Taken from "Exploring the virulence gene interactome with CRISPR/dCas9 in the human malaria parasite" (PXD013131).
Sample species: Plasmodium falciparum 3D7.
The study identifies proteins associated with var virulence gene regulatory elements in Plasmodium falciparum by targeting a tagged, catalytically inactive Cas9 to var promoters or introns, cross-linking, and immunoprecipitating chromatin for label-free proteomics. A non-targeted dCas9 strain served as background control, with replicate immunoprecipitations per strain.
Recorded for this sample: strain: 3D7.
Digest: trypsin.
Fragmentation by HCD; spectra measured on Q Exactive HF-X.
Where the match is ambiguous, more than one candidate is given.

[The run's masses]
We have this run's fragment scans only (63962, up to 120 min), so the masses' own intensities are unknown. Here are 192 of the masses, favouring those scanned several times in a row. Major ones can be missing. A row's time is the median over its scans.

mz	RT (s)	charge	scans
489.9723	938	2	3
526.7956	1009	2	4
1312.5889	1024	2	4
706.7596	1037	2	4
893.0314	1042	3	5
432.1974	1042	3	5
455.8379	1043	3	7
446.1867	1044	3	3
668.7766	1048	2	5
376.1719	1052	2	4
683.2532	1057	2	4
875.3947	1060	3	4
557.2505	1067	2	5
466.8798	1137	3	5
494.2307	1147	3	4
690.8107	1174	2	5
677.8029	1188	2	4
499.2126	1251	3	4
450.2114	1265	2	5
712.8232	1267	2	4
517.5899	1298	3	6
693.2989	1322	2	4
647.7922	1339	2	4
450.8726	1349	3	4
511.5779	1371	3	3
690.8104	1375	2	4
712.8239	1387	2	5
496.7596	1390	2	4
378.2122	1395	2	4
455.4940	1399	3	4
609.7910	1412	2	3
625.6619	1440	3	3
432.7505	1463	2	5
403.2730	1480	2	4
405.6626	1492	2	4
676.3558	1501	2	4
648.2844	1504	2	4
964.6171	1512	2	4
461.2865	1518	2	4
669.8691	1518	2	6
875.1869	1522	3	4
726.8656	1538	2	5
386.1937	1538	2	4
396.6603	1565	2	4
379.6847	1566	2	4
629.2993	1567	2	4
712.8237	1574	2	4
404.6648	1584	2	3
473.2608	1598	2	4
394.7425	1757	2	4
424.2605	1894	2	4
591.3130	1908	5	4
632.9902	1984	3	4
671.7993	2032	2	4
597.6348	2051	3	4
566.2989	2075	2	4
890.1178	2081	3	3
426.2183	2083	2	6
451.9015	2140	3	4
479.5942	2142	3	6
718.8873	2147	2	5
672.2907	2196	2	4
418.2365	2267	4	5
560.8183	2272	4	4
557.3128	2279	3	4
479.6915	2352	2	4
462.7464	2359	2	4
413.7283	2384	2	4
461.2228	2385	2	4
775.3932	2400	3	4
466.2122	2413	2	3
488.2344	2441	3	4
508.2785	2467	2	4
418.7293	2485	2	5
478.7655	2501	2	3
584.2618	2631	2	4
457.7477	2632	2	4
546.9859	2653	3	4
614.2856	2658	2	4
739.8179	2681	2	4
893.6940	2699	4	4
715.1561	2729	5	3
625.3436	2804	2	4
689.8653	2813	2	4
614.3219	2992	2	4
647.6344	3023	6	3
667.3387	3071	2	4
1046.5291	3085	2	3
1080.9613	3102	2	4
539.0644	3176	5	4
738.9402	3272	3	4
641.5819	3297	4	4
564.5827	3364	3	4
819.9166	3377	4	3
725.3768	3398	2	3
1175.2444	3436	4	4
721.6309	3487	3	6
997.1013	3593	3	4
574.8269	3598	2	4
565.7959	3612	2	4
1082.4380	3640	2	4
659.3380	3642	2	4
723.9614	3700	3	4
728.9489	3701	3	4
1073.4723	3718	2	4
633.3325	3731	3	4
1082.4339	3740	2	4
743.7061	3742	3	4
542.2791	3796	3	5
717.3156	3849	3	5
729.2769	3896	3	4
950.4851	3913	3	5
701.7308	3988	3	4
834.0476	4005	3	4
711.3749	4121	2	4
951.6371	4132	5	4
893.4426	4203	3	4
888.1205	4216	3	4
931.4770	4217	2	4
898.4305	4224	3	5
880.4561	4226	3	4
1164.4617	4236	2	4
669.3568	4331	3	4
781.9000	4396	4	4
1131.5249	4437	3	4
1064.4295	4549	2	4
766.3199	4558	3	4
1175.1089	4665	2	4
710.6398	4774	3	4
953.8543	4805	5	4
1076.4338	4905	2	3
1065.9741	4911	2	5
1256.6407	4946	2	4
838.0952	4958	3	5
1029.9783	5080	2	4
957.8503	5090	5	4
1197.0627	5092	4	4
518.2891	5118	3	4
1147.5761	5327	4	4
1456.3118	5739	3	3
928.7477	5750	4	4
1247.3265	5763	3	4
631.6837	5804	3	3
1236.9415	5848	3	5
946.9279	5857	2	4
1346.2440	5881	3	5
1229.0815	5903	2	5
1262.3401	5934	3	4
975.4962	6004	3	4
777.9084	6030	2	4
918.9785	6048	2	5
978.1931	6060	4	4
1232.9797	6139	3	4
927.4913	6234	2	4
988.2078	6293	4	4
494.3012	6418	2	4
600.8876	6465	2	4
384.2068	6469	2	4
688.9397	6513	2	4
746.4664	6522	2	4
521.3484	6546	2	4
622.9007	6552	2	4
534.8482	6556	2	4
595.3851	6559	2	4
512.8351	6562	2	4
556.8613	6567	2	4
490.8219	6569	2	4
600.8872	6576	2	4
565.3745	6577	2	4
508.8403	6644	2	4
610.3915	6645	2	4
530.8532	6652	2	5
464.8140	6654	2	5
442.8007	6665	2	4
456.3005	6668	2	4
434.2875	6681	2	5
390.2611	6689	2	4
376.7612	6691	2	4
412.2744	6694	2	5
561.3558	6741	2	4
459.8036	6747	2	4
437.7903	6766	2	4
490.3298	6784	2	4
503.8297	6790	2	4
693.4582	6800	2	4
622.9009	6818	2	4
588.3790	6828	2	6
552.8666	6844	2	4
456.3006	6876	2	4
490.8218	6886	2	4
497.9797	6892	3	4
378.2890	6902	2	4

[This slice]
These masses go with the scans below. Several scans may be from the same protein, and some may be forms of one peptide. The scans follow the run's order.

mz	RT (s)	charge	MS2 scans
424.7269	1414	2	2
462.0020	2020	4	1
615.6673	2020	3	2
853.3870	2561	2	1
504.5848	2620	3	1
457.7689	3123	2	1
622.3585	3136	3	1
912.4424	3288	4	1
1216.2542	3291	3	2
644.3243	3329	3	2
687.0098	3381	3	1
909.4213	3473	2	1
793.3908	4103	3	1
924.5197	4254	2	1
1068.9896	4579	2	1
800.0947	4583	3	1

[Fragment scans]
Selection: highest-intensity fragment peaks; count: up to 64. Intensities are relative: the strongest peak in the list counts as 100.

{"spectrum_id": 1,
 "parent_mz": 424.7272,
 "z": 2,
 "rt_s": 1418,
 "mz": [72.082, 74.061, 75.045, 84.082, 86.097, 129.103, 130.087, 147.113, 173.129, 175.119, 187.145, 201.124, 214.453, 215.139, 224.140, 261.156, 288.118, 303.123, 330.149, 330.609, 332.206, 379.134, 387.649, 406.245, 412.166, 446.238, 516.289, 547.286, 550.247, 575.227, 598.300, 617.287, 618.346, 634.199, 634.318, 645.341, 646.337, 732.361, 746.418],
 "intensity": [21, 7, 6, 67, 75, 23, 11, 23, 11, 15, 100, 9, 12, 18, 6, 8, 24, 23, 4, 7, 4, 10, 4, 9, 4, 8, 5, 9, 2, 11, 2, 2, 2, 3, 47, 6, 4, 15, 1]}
Top candidate: TLSTGVDR
Posterior probability: 0.75
Alternatives: none found
From: Complement C3 (C3, Q2UVX4, Bos taurus), a common contaminant, if the peptide is right
What each peak is:
m/z 187.145: a2
m/z 86.097: immonium L/I
m/z 634.318: y6
m/z 72.082: immonium V
m/z 215.139: b2
m/z 175.119: y1
m/z 173.129: internal LS-CO
m/z 201.124: internal LS
m/z 547.286: y5
m/z 446.238: y4
m/z 74.061: a1
m/z 617.287: y6-NH3

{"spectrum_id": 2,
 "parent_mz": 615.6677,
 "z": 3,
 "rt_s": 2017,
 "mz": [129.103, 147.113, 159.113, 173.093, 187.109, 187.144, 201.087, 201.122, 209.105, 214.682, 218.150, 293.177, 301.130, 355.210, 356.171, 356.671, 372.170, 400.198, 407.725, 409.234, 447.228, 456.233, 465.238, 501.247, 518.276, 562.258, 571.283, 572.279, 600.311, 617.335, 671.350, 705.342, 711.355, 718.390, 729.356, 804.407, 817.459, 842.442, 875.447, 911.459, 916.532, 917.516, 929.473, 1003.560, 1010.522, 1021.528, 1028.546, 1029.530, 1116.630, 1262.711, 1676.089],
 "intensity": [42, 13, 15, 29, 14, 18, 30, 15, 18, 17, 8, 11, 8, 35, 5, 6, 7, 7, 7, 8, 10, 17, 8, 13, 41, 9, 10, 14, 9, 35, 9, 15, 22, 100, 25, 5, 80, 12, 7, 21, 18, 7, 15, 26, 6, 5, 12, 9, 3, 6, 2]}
Top candidate: AEGKGQGTLSVVTVYHAK
Posterior probability: 0.99
Alternatives: none found
From: Complement C3 (C3, Q2UVX4, Bos taurus), a common contaminant
What each peak is:
m/z 718.390: y6
m/z 817.459: y7
m/z 129.103: y1-H2O
m/z 518.276: y4
m/z 617.335: y5
m/z 355.210: y3
m/z 201.087: b2
m/z 173.093: a2
m/z 1003.560: y9
m/z 729.356: b8
m/z 711.355: b8-H2O
m/z 911.459: b10-H2O
m/z 209.105: internal HA
m/z 916.532: y8
m/z 456.233: b10-H2O^2
m/z 929.473: b10
m/z 159.113: internal SV-CO
m/z 201.122: y2-NH3
m/z 187.109: internal SV
m/z 501.247: y4-NH3
m/z 147.113: y1
m/z 842.442: b9
m/z 1028.546: b11
m/z 571.283: b6
m/z 600.311: y5-NH3
m/z 301.130: internal YH
m/z 465.238: b10^2
m/z 218.150: y2
m/z 409.234: y7^2
m/z 400.198: internal VYH
m/z 372.170: internal YHA
m/z 356.671: b8-NH3^2
m/z 1010.522: b11-H2O
m/z 356.171: b8-H2O^2
m/z 1116.630: y10

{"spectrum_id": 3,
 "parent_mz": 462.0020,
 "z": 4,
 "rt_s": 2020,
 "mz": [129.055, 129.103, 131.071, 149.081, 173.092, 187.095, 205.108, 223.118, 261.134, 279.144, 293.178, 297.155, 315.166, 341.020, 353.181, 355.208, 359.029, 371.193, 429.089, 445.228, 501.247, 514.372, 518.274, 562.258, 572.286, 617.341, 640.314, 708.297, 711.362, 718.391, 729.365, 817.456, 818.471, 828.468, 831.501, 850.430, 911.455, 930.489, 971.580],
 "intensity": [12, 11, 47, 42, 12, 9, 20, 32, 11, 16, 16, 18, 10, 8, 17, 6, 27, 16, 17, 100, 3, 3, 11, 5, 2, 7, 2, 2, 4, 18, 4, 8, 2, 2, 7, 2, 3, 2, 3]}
Same neutral mass as scan 2, at another charge and at about the same time. Shared peaks include scan 2's b8, y3, y4, y5, y6 and y7.
Top candidate: AEGKGQGTLSVVTVYHAK
Posterior probability: 0.90
Alternatives: none found
From: Complement C3 (C3, Q2UVX4, Bos taurus), a common contaminant
What each peak is:
m/z 718.391: y6
m/z 173.092: a2
m/z 129.103: y1-H2O
m/z 518.274: y4
m/z 817.456: y7
m/z 617.341: y5
m/z 355.208: y3
m/z 729.365: b8
m/z 911.455: b10-H2O
m/z 501.247: y4-NH3

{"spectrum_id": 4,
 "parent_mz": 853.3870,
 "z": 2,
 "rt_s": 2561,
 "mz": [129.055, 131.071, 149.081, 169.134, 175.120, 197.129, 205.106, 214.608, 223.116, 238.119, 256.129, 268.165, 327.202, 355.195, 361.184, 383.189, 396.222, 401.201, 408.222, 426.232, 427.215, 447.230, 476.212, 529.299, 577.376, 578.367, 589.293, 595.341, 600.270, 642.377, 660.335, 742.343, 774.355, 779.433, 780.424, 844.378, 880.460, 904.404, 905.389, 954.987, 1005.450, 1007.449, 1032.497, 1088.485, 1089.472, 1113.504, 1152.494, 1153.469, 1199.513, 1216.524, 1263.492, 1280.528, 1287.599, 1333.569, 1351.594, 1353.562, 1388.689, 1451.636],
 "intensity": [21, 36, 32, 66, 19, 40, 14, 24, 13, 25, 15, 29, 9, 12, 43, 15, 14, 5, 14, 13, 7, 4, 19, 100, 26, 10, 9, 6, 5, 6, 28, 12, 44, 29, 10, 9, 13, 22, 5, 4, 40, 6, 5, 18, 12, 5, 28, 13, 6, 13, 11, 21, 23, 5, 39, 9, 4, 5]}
Top candidate: GTPVAQM(ox)TEDAIDGER
Posterior probability: 0.99
Alternatives: none found
From: Complement C3 (C3, Q2UVX4, Bos taurus), a common contaminant
What each peak is:
m/z 774.355: y14^2
m/z 361.184: y3
m/z 1005.450: y9
m/z 1351.594: y12
m/z 268.165: internal PVA
m/z 1152.494: y10
m/z 660.335: y6
m/z 238.119: b3-H2O
m/z 904.404: y8
m/z 1280.528: y11
m/z 175.120: y1
m/z 476.212: y4
m/z 1088.485: y10-CH4SO
m/z 256.129: b3
m/z 408.222: b5-H2O
m/z 396.222: internal PVAQ
m/z 426.232: b5
m/z 355.195: b4
m/z 1263.492: y11-NH3
m/z 844.378: precursor-H2O^2
m/z 327.202: a4
m/z 589.293: y5
m/z 1333.569: y12-H2O

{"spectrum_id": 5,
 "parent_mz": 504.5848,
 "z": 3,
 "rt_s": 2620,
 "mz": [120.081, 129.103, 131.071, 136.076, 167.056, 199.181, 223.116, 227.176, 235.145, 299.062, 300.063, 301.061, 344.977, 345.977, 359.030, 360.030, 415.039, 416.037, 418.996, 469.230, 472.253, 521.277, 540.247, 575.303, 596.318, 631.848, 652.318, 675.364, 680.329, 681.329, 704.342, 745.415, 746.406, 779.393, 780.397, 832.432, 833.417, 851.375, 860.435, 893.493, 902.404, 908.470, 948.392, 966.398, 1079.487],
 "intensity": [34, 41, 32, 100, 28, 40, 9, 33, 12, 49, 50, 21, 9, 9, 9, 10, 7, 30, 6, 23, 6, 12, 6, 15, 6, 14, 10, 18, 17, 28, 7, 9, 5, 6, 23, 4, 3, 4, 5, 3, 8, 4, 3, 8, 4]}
Top candidate: IRYYTYMIM(ox)NK
Posterior probability: 0.90
Alternatives: none found
From: Complement C3 (C3, Q2UVX4, Bos taurus), a common contaminant
What each peak is:
m/z 136.076: immonium Y
m/z 129.103: y1-H2O
m/z 680.329: b5-NH3
m/z 521.277: y4
m/z 652.318: y5
m/z 596.318: b4
m/z 540.247: y8^2
m/z 860.435: b6
m/z 1079.487: y8
m/z 832.432: a6

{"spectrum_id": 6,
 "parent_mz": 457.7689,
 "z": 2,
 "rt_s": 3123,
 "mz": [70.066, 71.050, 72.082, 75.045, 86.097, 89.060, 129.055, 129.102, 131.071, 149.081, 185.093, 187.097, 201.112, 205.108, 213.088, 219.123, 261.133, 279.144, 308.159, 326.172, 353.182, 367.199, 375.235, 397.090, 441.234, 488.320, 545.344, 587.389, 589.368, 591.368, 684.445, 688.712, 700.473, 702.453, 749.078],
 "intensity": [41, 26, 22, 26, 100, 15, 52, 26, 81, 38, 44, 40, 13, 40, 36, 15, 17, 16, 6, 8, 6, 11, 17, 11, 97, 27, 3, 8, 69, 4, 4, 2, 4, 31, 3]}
Top candidate: DPLTITVR
Posterior probability: 0.98
Alternatives: none found
From: Complement C3 (C3, Q2UVX4, Bos taurus), a common contaminant
What each peak is:
m/z 86.097: immonium L/I
m/z 589.368: y5
m/z 185.093: a2
m/z 70.066: immonium P
m/z 213.088: b2
m/z 702.453: y6
m/z 488.320: y4
m/z 72.082: immonium V
m/z 375.235: y3
m/z 326.172: b3
m/z 308.159: b3-H2O
m/z 684.445: y6-H2O

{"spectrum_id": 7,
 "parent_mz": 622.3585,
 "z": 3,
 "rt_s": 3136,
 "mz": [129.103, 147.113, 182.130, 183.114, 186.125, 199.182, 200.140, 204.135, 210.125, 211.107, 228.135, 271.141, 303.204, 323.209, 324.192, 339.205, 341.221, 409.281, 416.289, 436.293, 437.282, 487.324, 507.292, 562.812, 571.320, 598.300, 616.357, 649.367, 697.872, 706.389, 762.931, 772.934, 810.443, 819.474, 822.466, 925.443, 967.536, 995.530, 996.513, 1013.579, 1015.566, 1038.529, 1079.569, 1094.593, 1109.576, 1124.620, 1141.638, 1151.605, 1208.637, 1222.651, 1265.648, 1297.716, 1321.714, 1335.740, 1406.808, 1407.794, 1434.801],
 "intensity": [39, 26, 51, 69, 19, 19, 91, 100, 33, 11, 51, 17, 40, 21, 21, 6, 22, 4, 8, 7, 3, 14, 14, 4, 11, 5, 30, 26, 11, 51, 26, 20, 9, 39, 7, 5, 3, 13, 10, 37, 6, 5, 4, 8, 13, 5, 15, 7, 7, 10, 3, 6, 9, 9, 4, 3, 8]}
Top candidate: QVLLNGVQPSRADALVGK
Posterior probability: 0.99
Alternatives: none found
From: Complement C3 (C3, Q2UVX4, Bos taurus), a common contaminant
What each peak is:
m/z 204.135: y2
m/z 200.140: a2
m/z 706.389: y14^2
m/z 228.135: b2
m/z 303.204: y3
m/z 129.103: y1-H2O
m/z 819.474: y16^2
m/z 1013.579: y10
m/z 210.125: b2-H2O
m/z 616.357: precursor-H2O^3
m/z 762.931: y15^2
m/z 147.113: y1
m/z 649.367: y13^2
m/z 341.221: b3
m/z 323.209: b3-H2O
m/z 324.192: b3-NH3
m/z 772.934: b15-H2O^2
m/z 186.125: y2-H2O
m/z 271.141: internal NGV
m/z 1141.638: y11
m/z 507.292: y10^2
m/z 487.324: y5
m/z 571.320: y11^2
m/z 211.107: b2-NH3
m/z 697.872: y14-NH3^2
m/z 416.289: y4
m/z 436.293: b4-H2O
m/z 822.466: b16-H2O^2
m/z 1297.716: y13
m/z 1124.620: y11-NH3
m/z 598.300: internal PSRADA
m/z 562.812: y11-NH3^2
m/z 437.282: b4-NH3

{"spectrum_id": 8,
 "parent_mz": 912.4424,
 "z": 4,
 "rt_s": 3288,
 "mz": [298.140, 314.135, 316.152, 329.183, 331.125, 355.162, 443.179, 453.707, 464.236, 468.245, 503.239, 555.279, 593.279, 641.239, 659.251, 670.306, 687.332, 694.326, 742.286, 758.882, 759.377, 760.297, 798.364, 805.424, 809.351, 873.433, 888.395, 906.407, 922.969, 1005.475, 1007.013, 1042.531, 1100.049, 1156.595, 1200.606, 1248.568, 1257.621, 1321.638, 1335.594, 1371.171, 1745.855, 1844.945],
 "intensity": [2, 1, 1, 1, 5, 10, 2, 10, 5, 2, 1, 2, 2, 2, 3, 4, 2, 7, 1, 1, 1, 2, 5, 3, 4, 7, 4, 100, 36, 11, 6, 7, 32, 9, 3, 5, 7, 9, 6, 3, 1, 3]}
Top candidate: TLNPEHLGQGGVQREEVPAADLSDQVPDTESETK
Posterior probability: 0.99
Alternatives: none found
From: Complement C3 (C3, Q2UVX4, Bos taurus), a common contaminant
What each peak is:
m/z 906.407: y8
m/z 922.969: b17^2
m/z 1100.049: b21^2
m/z 1005.475: y9
m/z 355.162: internal PAAD
m/z 453.707: y8^2
m/z 1321.638: b25^2
m/z 1156.595: b22^2
m/z 694.326: y6
m/z 1042.531: b20^2
m/z 873.433: b16^2
m/z 1257.621: b24^2
m/z 1007.013: b19^2
m/z 1335.594: y12
m/z 1248.568: y11
m/z 464.236: y4
m/z 331.125: internal SDQ
m/z 888.395: y8-H2O
m/z 809.351: y7
m/z 1371.171: b26^2
m/z 1844.945: b17
m/z 805.424: b7
m/z 659.251: internal PDTESE
m/z 555.279: b5
m/z 593.279: y5
m/z 443.179: internal PDTE
m/z 468.245: internal PAADL
m/z 298.140: internal DLS-H2O
m/z 316.152: internal DLS
m/z 329.183: b3
m/z 314.135: internal PDT
m/z 1745.855: b16
m/z 503.239: y9^2

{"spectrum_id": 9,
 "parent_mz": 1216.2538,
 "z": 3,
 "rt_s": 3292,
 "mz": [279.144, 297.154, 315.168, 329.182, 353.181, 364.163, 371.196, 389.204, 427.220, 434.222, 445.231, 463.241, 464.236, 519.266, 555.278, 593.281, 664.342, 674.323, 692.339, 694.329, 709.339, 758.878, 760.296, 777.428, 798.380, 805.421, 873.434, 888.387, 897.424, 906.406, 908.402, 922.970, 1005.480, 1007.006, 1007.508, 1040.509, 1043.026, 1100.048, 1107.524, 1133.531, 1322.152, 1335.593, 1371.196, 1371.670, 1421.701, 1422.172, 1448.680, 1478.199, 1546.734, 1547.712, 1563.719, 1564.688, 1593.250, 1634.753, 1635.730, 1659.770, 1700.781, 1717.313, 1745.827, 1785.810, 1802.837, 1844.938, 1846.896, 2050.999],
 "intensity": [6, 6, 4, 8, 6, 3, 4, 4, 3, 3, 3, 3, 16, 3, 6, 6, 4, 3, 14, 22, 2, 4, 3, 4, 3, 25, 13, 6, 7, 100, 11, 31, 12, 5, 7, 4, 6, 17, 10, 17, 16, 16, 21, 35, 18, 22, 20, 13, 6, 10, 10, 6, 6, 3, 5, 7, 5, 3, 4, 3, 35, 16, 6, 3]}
The same neutral mass as scan 8, at another charge and at about the same time. The peaks in common include scan 8's b21^2, b26^2, y4, y5, y6, y8, y9 and y12.
Top candidate: TLNPEHLGQGGVQREEVPAADLSDQVPDTESETK
Posterior probability: 0.90
Alternatives: none found
From: Complement C3 (C3, Q2UVX4, Bos taurus), a common contaminant
What each peak is:
m/z 906.406: y8
m/z 1802.837: y17
m/z 922.970: b17^2
m/z 805.421: b7
m/z 694.329: y6
m/z 1371.196: b26^2
m/z 1448.680: y13
m/z 1100.048: b21^2
m/z 1133.531: y10
m/z 464.236: y4
m/z 1335.593: y12
m/z 1844.938: b17
m/z 692.339: b6
m/z 873.434: b16^2
m/z 1478.199: y28^2
m/z 1005.480: y9
m/z 1563.719: y14
m/z 329.182: b3
m/z 1007.508: b19^2 M+1
m/z 1659.770: y31^2
m/z 888.387: y8-H2O
m/z 1546.734: y29^2
m/z 593.281: y5
m/z 555.278: b5
m/z 1007.006: b19^2
m/z 1745.827: b16
m/z 664.342: a6
m/z 777.428: a7
m/z 371.196: internal AADL
m/z 1634.753: y15
m/z 364.163: internal PEH
m/z 674.323: b6-H2O
m/z 1785.810: y17-NH3

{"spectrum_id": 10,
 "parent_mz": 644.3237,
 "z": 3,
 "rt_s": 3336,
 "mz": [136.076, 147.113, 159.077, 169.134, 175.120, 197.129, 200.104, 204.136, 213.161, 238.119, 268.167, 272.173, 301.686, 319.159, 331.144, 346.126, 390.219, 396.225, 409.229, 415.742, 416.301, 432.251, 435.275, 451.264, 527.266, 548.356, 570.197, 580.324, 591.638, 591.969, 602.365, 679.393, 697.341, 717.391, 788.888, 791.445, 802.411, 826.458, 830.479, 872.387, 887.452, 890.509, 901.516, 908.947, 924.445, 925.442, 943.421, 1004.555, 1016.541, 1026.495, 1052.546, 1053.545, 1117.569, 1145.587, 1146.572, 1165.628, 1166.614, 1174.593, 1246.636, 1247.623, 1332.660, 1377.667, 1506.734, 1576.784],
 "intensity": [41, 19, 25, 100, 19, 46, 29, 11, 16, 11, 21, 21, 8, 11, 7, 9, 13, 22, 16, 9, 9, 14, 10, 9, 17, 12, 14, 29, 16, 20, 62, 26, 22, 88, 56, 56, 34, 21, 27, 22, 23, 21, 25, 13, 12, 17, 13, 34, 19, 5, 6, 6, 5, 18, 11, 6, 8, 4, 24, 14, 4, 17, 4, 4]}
Top candidate: GTPVAQMTEDAIDGERLK
Posterior probability: 0.99
Alternatives: none found
From: Complement C3 (C3, Q2UVX4, Bos taurus), a common contaminant
What each peak is:
m/z 717.391: y6
m/z 602.365: y5
m/z 788.888: y14^2
m/z 830.479: y7
m/z 159.077: b2
m/z 901.516: y8
m/z 1246.636: y11
m/z 396.225: internal PVAQ
m/z 268.167: internal PVA
m/z 591.969: y16^3 M+1
m/z 147.113: y1
m/z 1016.541: y9
m/z 1145.587: y10
m/z 1377.667: y12
m/z 527.266: internal PVAQM
m/z 591.638: y16^3
m/z 238.119: b3-H2O
m/z 346.126: internal TED
m/z 451.264: y8^2
m/z 416.301: y3
m/z 415.742: y7^2
m/z 301.686: y5^2
m/z 331.144: internal AQM
m/z 1576.784: y14

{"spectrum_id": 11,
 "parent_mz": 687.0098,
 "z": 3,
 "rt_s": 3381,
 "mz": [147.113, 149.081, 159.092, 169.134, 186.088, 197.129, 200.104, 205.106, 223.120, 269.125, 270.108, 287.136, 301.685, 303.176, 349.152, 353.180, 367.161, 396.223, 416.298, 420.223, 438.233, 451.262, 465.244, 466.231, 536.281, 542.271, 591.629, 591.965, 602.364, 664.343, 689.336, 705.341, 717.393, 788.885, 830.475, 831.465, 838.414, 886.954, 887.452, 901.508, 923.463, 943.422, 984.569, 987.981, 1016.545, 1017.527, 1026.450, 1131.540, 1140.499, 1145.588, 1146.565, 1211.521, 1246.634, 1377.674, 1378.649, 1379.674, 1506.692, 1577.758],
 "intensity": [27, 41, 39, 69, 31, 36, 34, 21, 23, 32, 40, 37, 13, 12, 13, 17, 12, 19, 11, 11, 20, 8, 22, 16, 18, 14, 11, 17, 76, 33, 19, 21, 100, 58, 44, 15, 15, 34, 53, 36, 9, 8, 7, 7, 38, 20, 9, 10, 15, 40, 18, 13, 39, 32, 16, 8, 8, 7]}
Against scan 10, the neutral mass is about 128.06 Da heavier. Recurring here: that scan's y7, y8, y8^2, y9, y10, y11, y12 and y14^2. Moved by the same mass: scan 10's b2 to 287.136 (b3 here).
Top candidate: QGTPVAQMTEDAIDGERLK
Posterior probability: 0.99
Alternatives: none found
From: Complement C3 (C3, Q2UVX4, Bos taurus), a common contaminant
What each peak is:
m/z 717.393: y6
m/z 602.364: y5
m/z 169.134: internal PV-CO
m/z 788.885: y14^2
m/z 887.452: y16^2 M+1
m/z 830.475: y7
m/z 1145.588: y10
m/z 270.108: b3-NH3
m/z 1246.634: y11
m/z 1016.545: y9
m/z 287.136: b3
m/z 901.508: y8
m/z 197.129: internal PV
m/z 886.954: y16^2
m/z 200.104: internal AQ
m/z 664.343: b7-H2O
m/z 1377.674: y12
m/z 269.125: b3-H2O
m/z 186.088: b2
m/z 147.113: y1
m/z 465.244: b5-H2O
m/z 396.223: internal PVAQ
m/z 689.336: y12^2
m/z 536.281: b6-H2O
m/z 466.231: b5-NH3
m/z 838.414: y15^2
m/z 1140.499: b11-H2O
m/z 301.685: y5^2
m/z 1211.521: b12-H2O
m/z 367.161: b4-NH3
m/z 416.298: y3
m/z 1026.450: b10-NH3
m/z 451.262: y8^2

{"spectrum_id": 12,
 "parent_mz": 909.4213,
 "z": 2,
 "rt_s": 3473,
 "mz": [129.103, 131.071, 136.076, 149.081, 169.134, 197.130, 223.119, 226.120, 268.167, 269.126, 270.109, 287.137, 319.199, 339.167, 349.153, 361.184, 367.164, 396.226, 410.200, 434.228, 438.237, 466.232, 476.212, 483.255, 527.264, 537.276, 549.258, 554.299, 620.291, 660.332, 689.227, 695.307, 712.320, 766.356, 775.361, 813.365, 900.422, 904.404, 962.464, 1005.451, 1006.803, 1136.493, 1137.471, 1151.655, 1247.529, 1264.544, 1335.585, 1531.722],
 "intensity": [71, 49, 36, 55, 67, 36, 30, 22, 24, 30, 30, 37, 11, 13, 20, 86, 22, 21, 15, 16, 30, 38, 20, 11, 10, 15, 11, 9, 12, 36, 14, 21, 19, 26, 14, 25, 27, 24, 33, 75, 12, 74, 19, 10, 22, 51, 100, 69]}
Against scan 11, the neutral mass is about 241.18 Da lighter. Shared peaks include scan 11's b3. Moved by the same mass: scan 11's y5 to 361.184 (y3 here), y6 to 476.212 (y4 here), y8 to 660.332 (y6 here), y9 to 775.361 (y7 here), y10 to 904.404 (y8 here).
Top candidate: QGTPVAQMTEDAIDGER
Posterior probability: 0.99
Alternatives: none found
From: Complement C3 (C3, Q2UVX4, Bos taurus), a common contaminant
What each peak is:
m/z 1335.585: y12
m/z 361.184: y3
m/z 1005.451: y9
m/z 1136.493: y10
m/z 1531.722: y14
m/z 169.134: internal PV-CO
m/z 1264.544: y11
m/z 466.232: b5-NH3
m/z 287.137: b3
m/z 197.130: internal PV
m/z 660.332: y6
m/z 269.126: b3-H2O
m/z 270.109: b3-NH3
m/z 900.422: precursor-H2O^2
m/z 766.356: y14^2
m/z 268.167: internal PVA
m/z 904.404: y8
m/z 1247.529: y11-NH3
m/z 367.164: b4-NH3
m/z 396.226: internal PVAQ
m/z 476.212: y4
m/z 537.276: b6-NH3
m/z 775.361: y7
m/z 483.255: b5
m/z 527.264: internal PVAQM
m/z 554.299: b6

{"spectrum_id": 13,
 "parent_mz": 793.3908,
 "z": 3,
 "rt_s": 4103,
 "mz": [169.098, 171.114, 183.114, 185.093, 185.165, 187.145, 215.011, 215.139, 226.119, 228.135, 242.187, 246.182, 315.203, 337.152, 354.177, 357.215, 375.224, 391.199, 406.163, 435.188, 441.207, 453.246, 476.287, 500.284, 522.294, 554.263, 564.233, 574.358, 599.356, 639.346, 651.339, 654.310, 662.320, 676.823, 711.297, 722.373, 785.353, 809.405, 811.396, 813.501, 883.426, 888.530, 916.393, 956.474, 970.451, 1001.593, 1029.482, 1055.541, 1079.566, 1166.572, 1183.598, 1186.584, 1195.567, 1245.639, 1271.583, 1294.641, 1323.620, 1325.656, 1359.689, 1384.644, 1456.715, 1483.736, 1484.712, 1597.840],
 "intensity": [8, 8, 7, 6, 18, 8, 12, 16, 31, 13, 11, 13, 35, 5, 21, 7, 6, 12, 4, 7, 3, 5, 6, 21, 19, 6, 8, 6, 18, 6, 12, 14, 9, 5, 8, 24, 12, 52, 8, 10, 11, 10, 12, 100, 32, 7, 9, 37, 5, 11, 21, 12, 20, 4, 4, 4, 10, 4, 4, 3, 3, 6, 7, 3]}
Top candidate: IKAYYEDSPQQVFSAEFEVK
Posterior probability: 0.99
Alternatives: none found
From: Complement C3 (C3, Q2UVX4, Bos taurus), a common contaminant
What each peak is:
m/z 956.474: y8
m/z 809.405: y7
m/z 1055.541: y9
m/z 970.451: b8
m/z 226.119: internal PQ
m/z 722.373: y6
m/z 354.177: internal PQQ
m/z 1183.598: y10
m/z 1195.567: b10
m/z 522.294: y4
m/z 246.182: y2
m/z 228.135: internal QV
m/z 651.339: y5
m/z 883.426: b7
m/z 1166.572: y10-NH3
m/z 242.187: b2
m/z 1323.620: b11
m/z 662.320: b11^2
m/z 357.215: y3-H2O
m/z 435.188: internal FSAE
m/z 375.224: y3
m/z 639.346: b5
m/z 476.287: b4
m/z 185.093: internal SP
m/z 453.246: internal PQQV
m/z 1294.641: y11-NH3
m/z 406.163: internal EFE
m/z 441.207: internal SPQQ

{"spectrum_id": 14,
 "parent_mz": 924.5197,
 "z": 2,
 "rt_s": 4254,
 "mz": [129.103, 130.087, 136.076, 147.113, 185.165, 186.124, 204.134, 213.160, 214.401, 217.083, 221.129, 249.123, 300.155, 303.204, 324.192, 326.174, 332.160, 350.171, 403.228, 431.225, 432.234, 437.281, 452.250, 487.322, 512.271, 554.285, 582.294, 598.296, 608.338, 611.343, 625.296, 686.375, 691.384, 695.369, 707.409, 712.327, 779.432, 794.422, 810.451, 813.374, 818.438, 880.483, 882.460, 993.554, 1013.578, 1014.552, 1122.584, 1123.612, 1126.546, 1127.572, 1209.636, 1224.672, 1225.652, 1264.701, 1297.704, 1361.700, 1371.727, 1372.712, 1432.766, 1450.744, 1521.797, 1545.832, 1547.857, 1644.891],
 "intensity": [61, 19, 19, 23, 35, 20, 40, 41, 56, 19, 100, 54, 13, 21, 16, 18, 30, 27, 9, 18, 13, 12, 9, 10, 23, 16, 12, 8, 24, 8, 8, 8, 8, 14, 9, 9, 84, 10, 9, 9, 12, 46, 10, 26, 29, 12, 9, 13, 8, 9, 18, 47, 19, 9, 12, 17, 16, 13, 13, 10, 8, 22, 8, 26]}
Against scan 7, the neutral mass is about 17.03 Da lighter. Shared peaks include scan 7's y1, y2, y3, y5, y10 and y13. Shifted by that mass: scan 7's b3 to 324.192.
Top candidate: (pyro)-QVLLNGVQPSRADALVGK
Posterior probability: 0.99
Alternatives: none found
From: Complement C3 (C3, Q2UVX4, Bos taurus), a common contaminant
What each peak is:
m/z 129.103: y1-H2O
m/z 204.134: y2
m/z 1013.578: y10
m/z 1644.891: b16
m/z 608.338: b6
m/z 147.113: y1
m/z 1545.832: b15
m/z 303.204: y3
m/z 186.124: y2-H2O
m/z 130.087: y1-NH3
m/z 1361.700: b13
m/z 324.192: b3
m/z 1432.766: b14
m/z 300.155: internal DAL
m/z 1123.612: y11-H2O
m/z 437.281: b4
m/z 818.438: b8-NH3
m/z 1297.704: y13
m/z 487.322: y5
m/z 810.451: y16-H2O^2
m/z 707.409: b7
m/z 598.296: internal PSRADA

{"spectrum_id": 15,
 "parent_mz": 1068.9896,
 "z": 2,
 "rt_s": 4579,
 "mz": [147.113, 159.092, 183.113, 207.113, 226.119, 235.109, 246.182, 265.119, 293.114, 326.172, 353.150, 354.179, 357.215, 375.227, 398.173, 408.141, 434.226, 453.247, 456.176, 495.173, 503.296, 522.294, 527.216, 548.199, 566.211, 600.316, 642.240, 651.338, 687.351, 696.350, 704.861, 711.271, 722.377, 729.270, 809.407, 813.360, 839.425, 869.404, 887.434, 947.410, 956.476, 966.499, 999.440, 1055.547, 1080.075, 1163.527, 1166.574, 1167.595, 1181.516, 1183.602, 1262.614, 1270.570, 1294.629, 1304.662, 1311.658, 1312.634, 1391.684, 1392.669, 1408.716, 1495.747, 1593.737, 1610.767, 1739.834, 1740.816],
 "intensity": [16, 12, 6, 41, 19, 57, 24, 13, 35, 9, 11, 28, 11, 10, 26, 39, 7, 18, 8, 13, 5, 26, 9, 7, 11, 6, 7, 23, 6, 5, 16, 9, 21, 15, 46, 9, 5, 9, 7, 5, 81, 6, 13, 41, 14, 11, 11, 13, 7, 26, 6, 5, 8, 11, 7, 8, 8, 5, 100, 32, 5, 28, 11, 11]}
Compared with scan 13, this peptide measures about 241.19 Da lighter. Recurring here: scan 13's y3, y4, y5, y6, y7, y8, y9 and y10. Moved by the same mass: scan 13's b7 to 642.240 (b5 here), b8 to 729.270 (b6 here).
Top candidate: AYYEDSPQQVFSAEFEVK
Posterior probability: 0.99
Alternatives: none found
From: Complement C3 (C3, Q2UVX4, Bos taurus), a common contaminant
What each peak is:
m/z 1408.716: y12
m/z 956.476: y8
m/z 235.109: b2
m/z 809.407: y7
m/z 207.113: a2
m/z 1055.547: y9
m/z 408.141: internal YED
m/z 293.114: internal YE
m/z 1495.747: y13
m/z 354.179: internal PQQ
m/z 1610.767: y14
m/z 1183.602: y10
m/z 522.294: y4
m/z 398.173: b3
m/z 246.182: y2
m/z 651.338: y5
m/z 722.377: y6
m/z 226.119: internal PQ
m/z 453.247: internal PQQV
m/z 147.113: y1
m/z 704.861: y12^2
m/z 729.270: b6
m/z 495.173: internal YEDS
m/z 265.119: internal YE-CO
m/z 1166.574: y10-NH3
m/z 1739.834: y15
m/z 357.215: y3-H2O
m/z 375.227: y3
m/z 527.216: b4
m/z 711.271: b6-H2O
m/z 1391.684: y12-NH3
m/z 456.176: internal YYE
m/z 1294.629: y11-NH3
m/z 1181.516: b10
m/z 642.240: b5
m/z 1311.658: y11
m/z 600.316: internal PQQVF
m/z 687.351: internal PQQVFS
m/z 696.350: y12-NH3^2
m/z 1593.737: y14-NH3

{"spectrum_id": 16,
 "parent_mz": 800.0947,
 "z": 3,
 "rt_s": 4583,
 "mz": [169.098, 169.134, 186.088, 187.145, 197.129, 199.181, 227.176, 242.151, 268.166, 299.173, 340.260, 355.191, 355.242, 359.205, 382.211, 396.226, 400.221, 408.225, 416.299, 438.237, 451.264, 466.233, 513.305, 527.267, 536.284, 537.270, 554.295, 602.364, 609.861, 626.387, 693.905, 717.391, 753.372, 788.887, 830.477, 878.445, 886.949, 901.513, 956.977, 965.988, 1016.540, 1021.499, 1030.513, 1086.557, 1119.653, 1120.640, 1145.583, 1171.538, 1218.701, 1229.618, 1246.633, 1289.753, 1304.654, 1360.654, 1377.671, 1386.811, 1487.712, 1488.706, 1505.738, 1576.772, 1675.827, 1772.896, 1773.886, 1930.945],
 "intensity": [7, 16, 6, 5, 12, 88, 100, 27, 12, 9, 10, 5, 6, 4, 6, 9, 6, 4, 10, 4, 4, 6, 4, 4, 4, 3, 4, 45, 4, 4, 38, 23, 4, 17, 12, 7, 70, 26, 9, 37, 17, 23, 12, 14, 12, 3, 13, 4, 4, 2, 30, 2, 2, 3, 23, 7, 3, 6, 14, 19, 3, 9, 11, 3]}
Relative to scan 11, this peptide measures about 339.25 Da heavier. Shared peaks include scan 11's y8, y8^2, y9, y10, y11, y12, y14^2 and y16^2. Shifted by that mass: that scan's b3 to 626.387 (b6 here).
Top candidate: ILLQGTPVAQMTEDAIDGERLK
Posterior probability: 0.99
Alternatives: none found
From: Complement C3 (C3, Q2UVX4, Bos taurus), a common contaminant
What each peak is:
m/z 227.176: b2
m/z 199.181: a2
m/z 886.949: y16^2
m/z 602.364: y5
m/z 965.988: y18^2
m/z 1246.633: y11
m/z 242.151: internal LQ
m/z 901.513: y8
m/z 1021.499: y19-NH3^2
m/z 717.391: y6
m/z 1377.671: y12
m/z 1576.772: y14
m/z 788.887: y14^2
m/z 1016.540: y9
m/z 169.134: internal PV-CO
m/z 1086.557: y20^2
m/z 1505.738: y13
m/z 1145.583: y10
m/z 268.166: internal PVA
m/z 830.477: y7
m/z 197.129: internal PV
m/z 1773.886: y16 M+1
m/z 340.260: b3
m/z 416.299: y3
m/z 396.226: internal PVAQ
m/z 299.173: internal LQG
m/z 1772.896: y16
m/z 956.977: y18-H2O^2
m/z 878.445: y16-NH3^2
m/z 1488.706: y13-NH3
m/z 400.221: internal LQGT
m/z 186.088: internal QG
m/z 753.372: y13^2
m/z 626.387: b6
m/z 527.267: internal PVAQM
m/z 451.264: y8^2
m/z 1487.712: y13-H2O
m/z 1930.945: y18
m/z 1360.654: y12-NH3
m/z 1675.827: y15
m/z 1229.618: y11-NH3

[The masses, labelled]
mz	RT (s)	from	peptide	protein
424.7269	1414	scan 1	TLSTGVDR (uncertain)	C3 of Bos taurus, a contaminant, if the peptide is right
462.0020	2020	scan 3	AEGKGQGTLSVVTVYHAK	C3 of Bos taurus, a contaminant
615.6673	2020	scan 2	AEGKGQGTLSVVTVYHAK	C3 of Bos taurus, a contaminant
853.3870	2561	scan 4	GTPVAQM(ox)TEDAIDGER	C3 of Bos taurus, a contaminant
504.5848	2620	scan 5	IRYYTYMIM(ox)NK	C3 of Bos taurus, a contaminant
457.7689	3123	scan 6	DPLTITVR	C3 of Bos taurus, a contaminant
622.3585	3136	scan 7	QVLLNGVQPSRADALVGK	C3 of Bos taurus, a contaminant
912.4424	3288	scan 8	TLNPEHLGQGGVQREEVPAADLSDQVPDTESETK	C3 of Bos taurus, a contaminant
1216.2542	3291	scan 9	TLNPEHLGQGGVQREEVPAADLSDQVPDTESETK	C3 of Bos taurus, a contaminant
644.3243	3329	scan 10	GTPVAQMTEDAIDGERLK	C3 of Bos taurus, a contaminant
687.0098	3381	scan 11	QGTPVAQMTEDAIDGERLK	C3 of Bos taurus, a contaminant
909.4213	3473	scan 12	QGTPVAQMTEDAIDGER	C3 of Bos taurus, a contaminant
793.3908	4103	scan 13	IKAYYEDSPQQVFSAEFEVK	C3 of Bos taurus, a contaminant
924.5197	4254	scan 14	(pyro)-QVLLNGVQPSRADALVGK	C3 of Bos taurus, a contaminant
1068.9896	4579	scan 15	AYYEDSPQQVFSAEFEVK	C3 of Bos taurus, a contaminant
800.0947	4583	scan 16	ILLQGTPVAQMTEDAIDGERLK	C3 of Bos taurus, a contaminant

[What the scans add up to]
- Scans 2, 3, 4, 5, 6, 7, 8, 9, 10, 11, 12, 13, 14, 15 and 16: 12 peptides of Complement C3 (C3, Q2UVX4, Bos taurus), a common contaminant. These scans cover residues 205-224, 304-321, 416-423, 485-495, 945-1000 and 1333-1350 of its 1661 residues. Scan 1 may belong here too.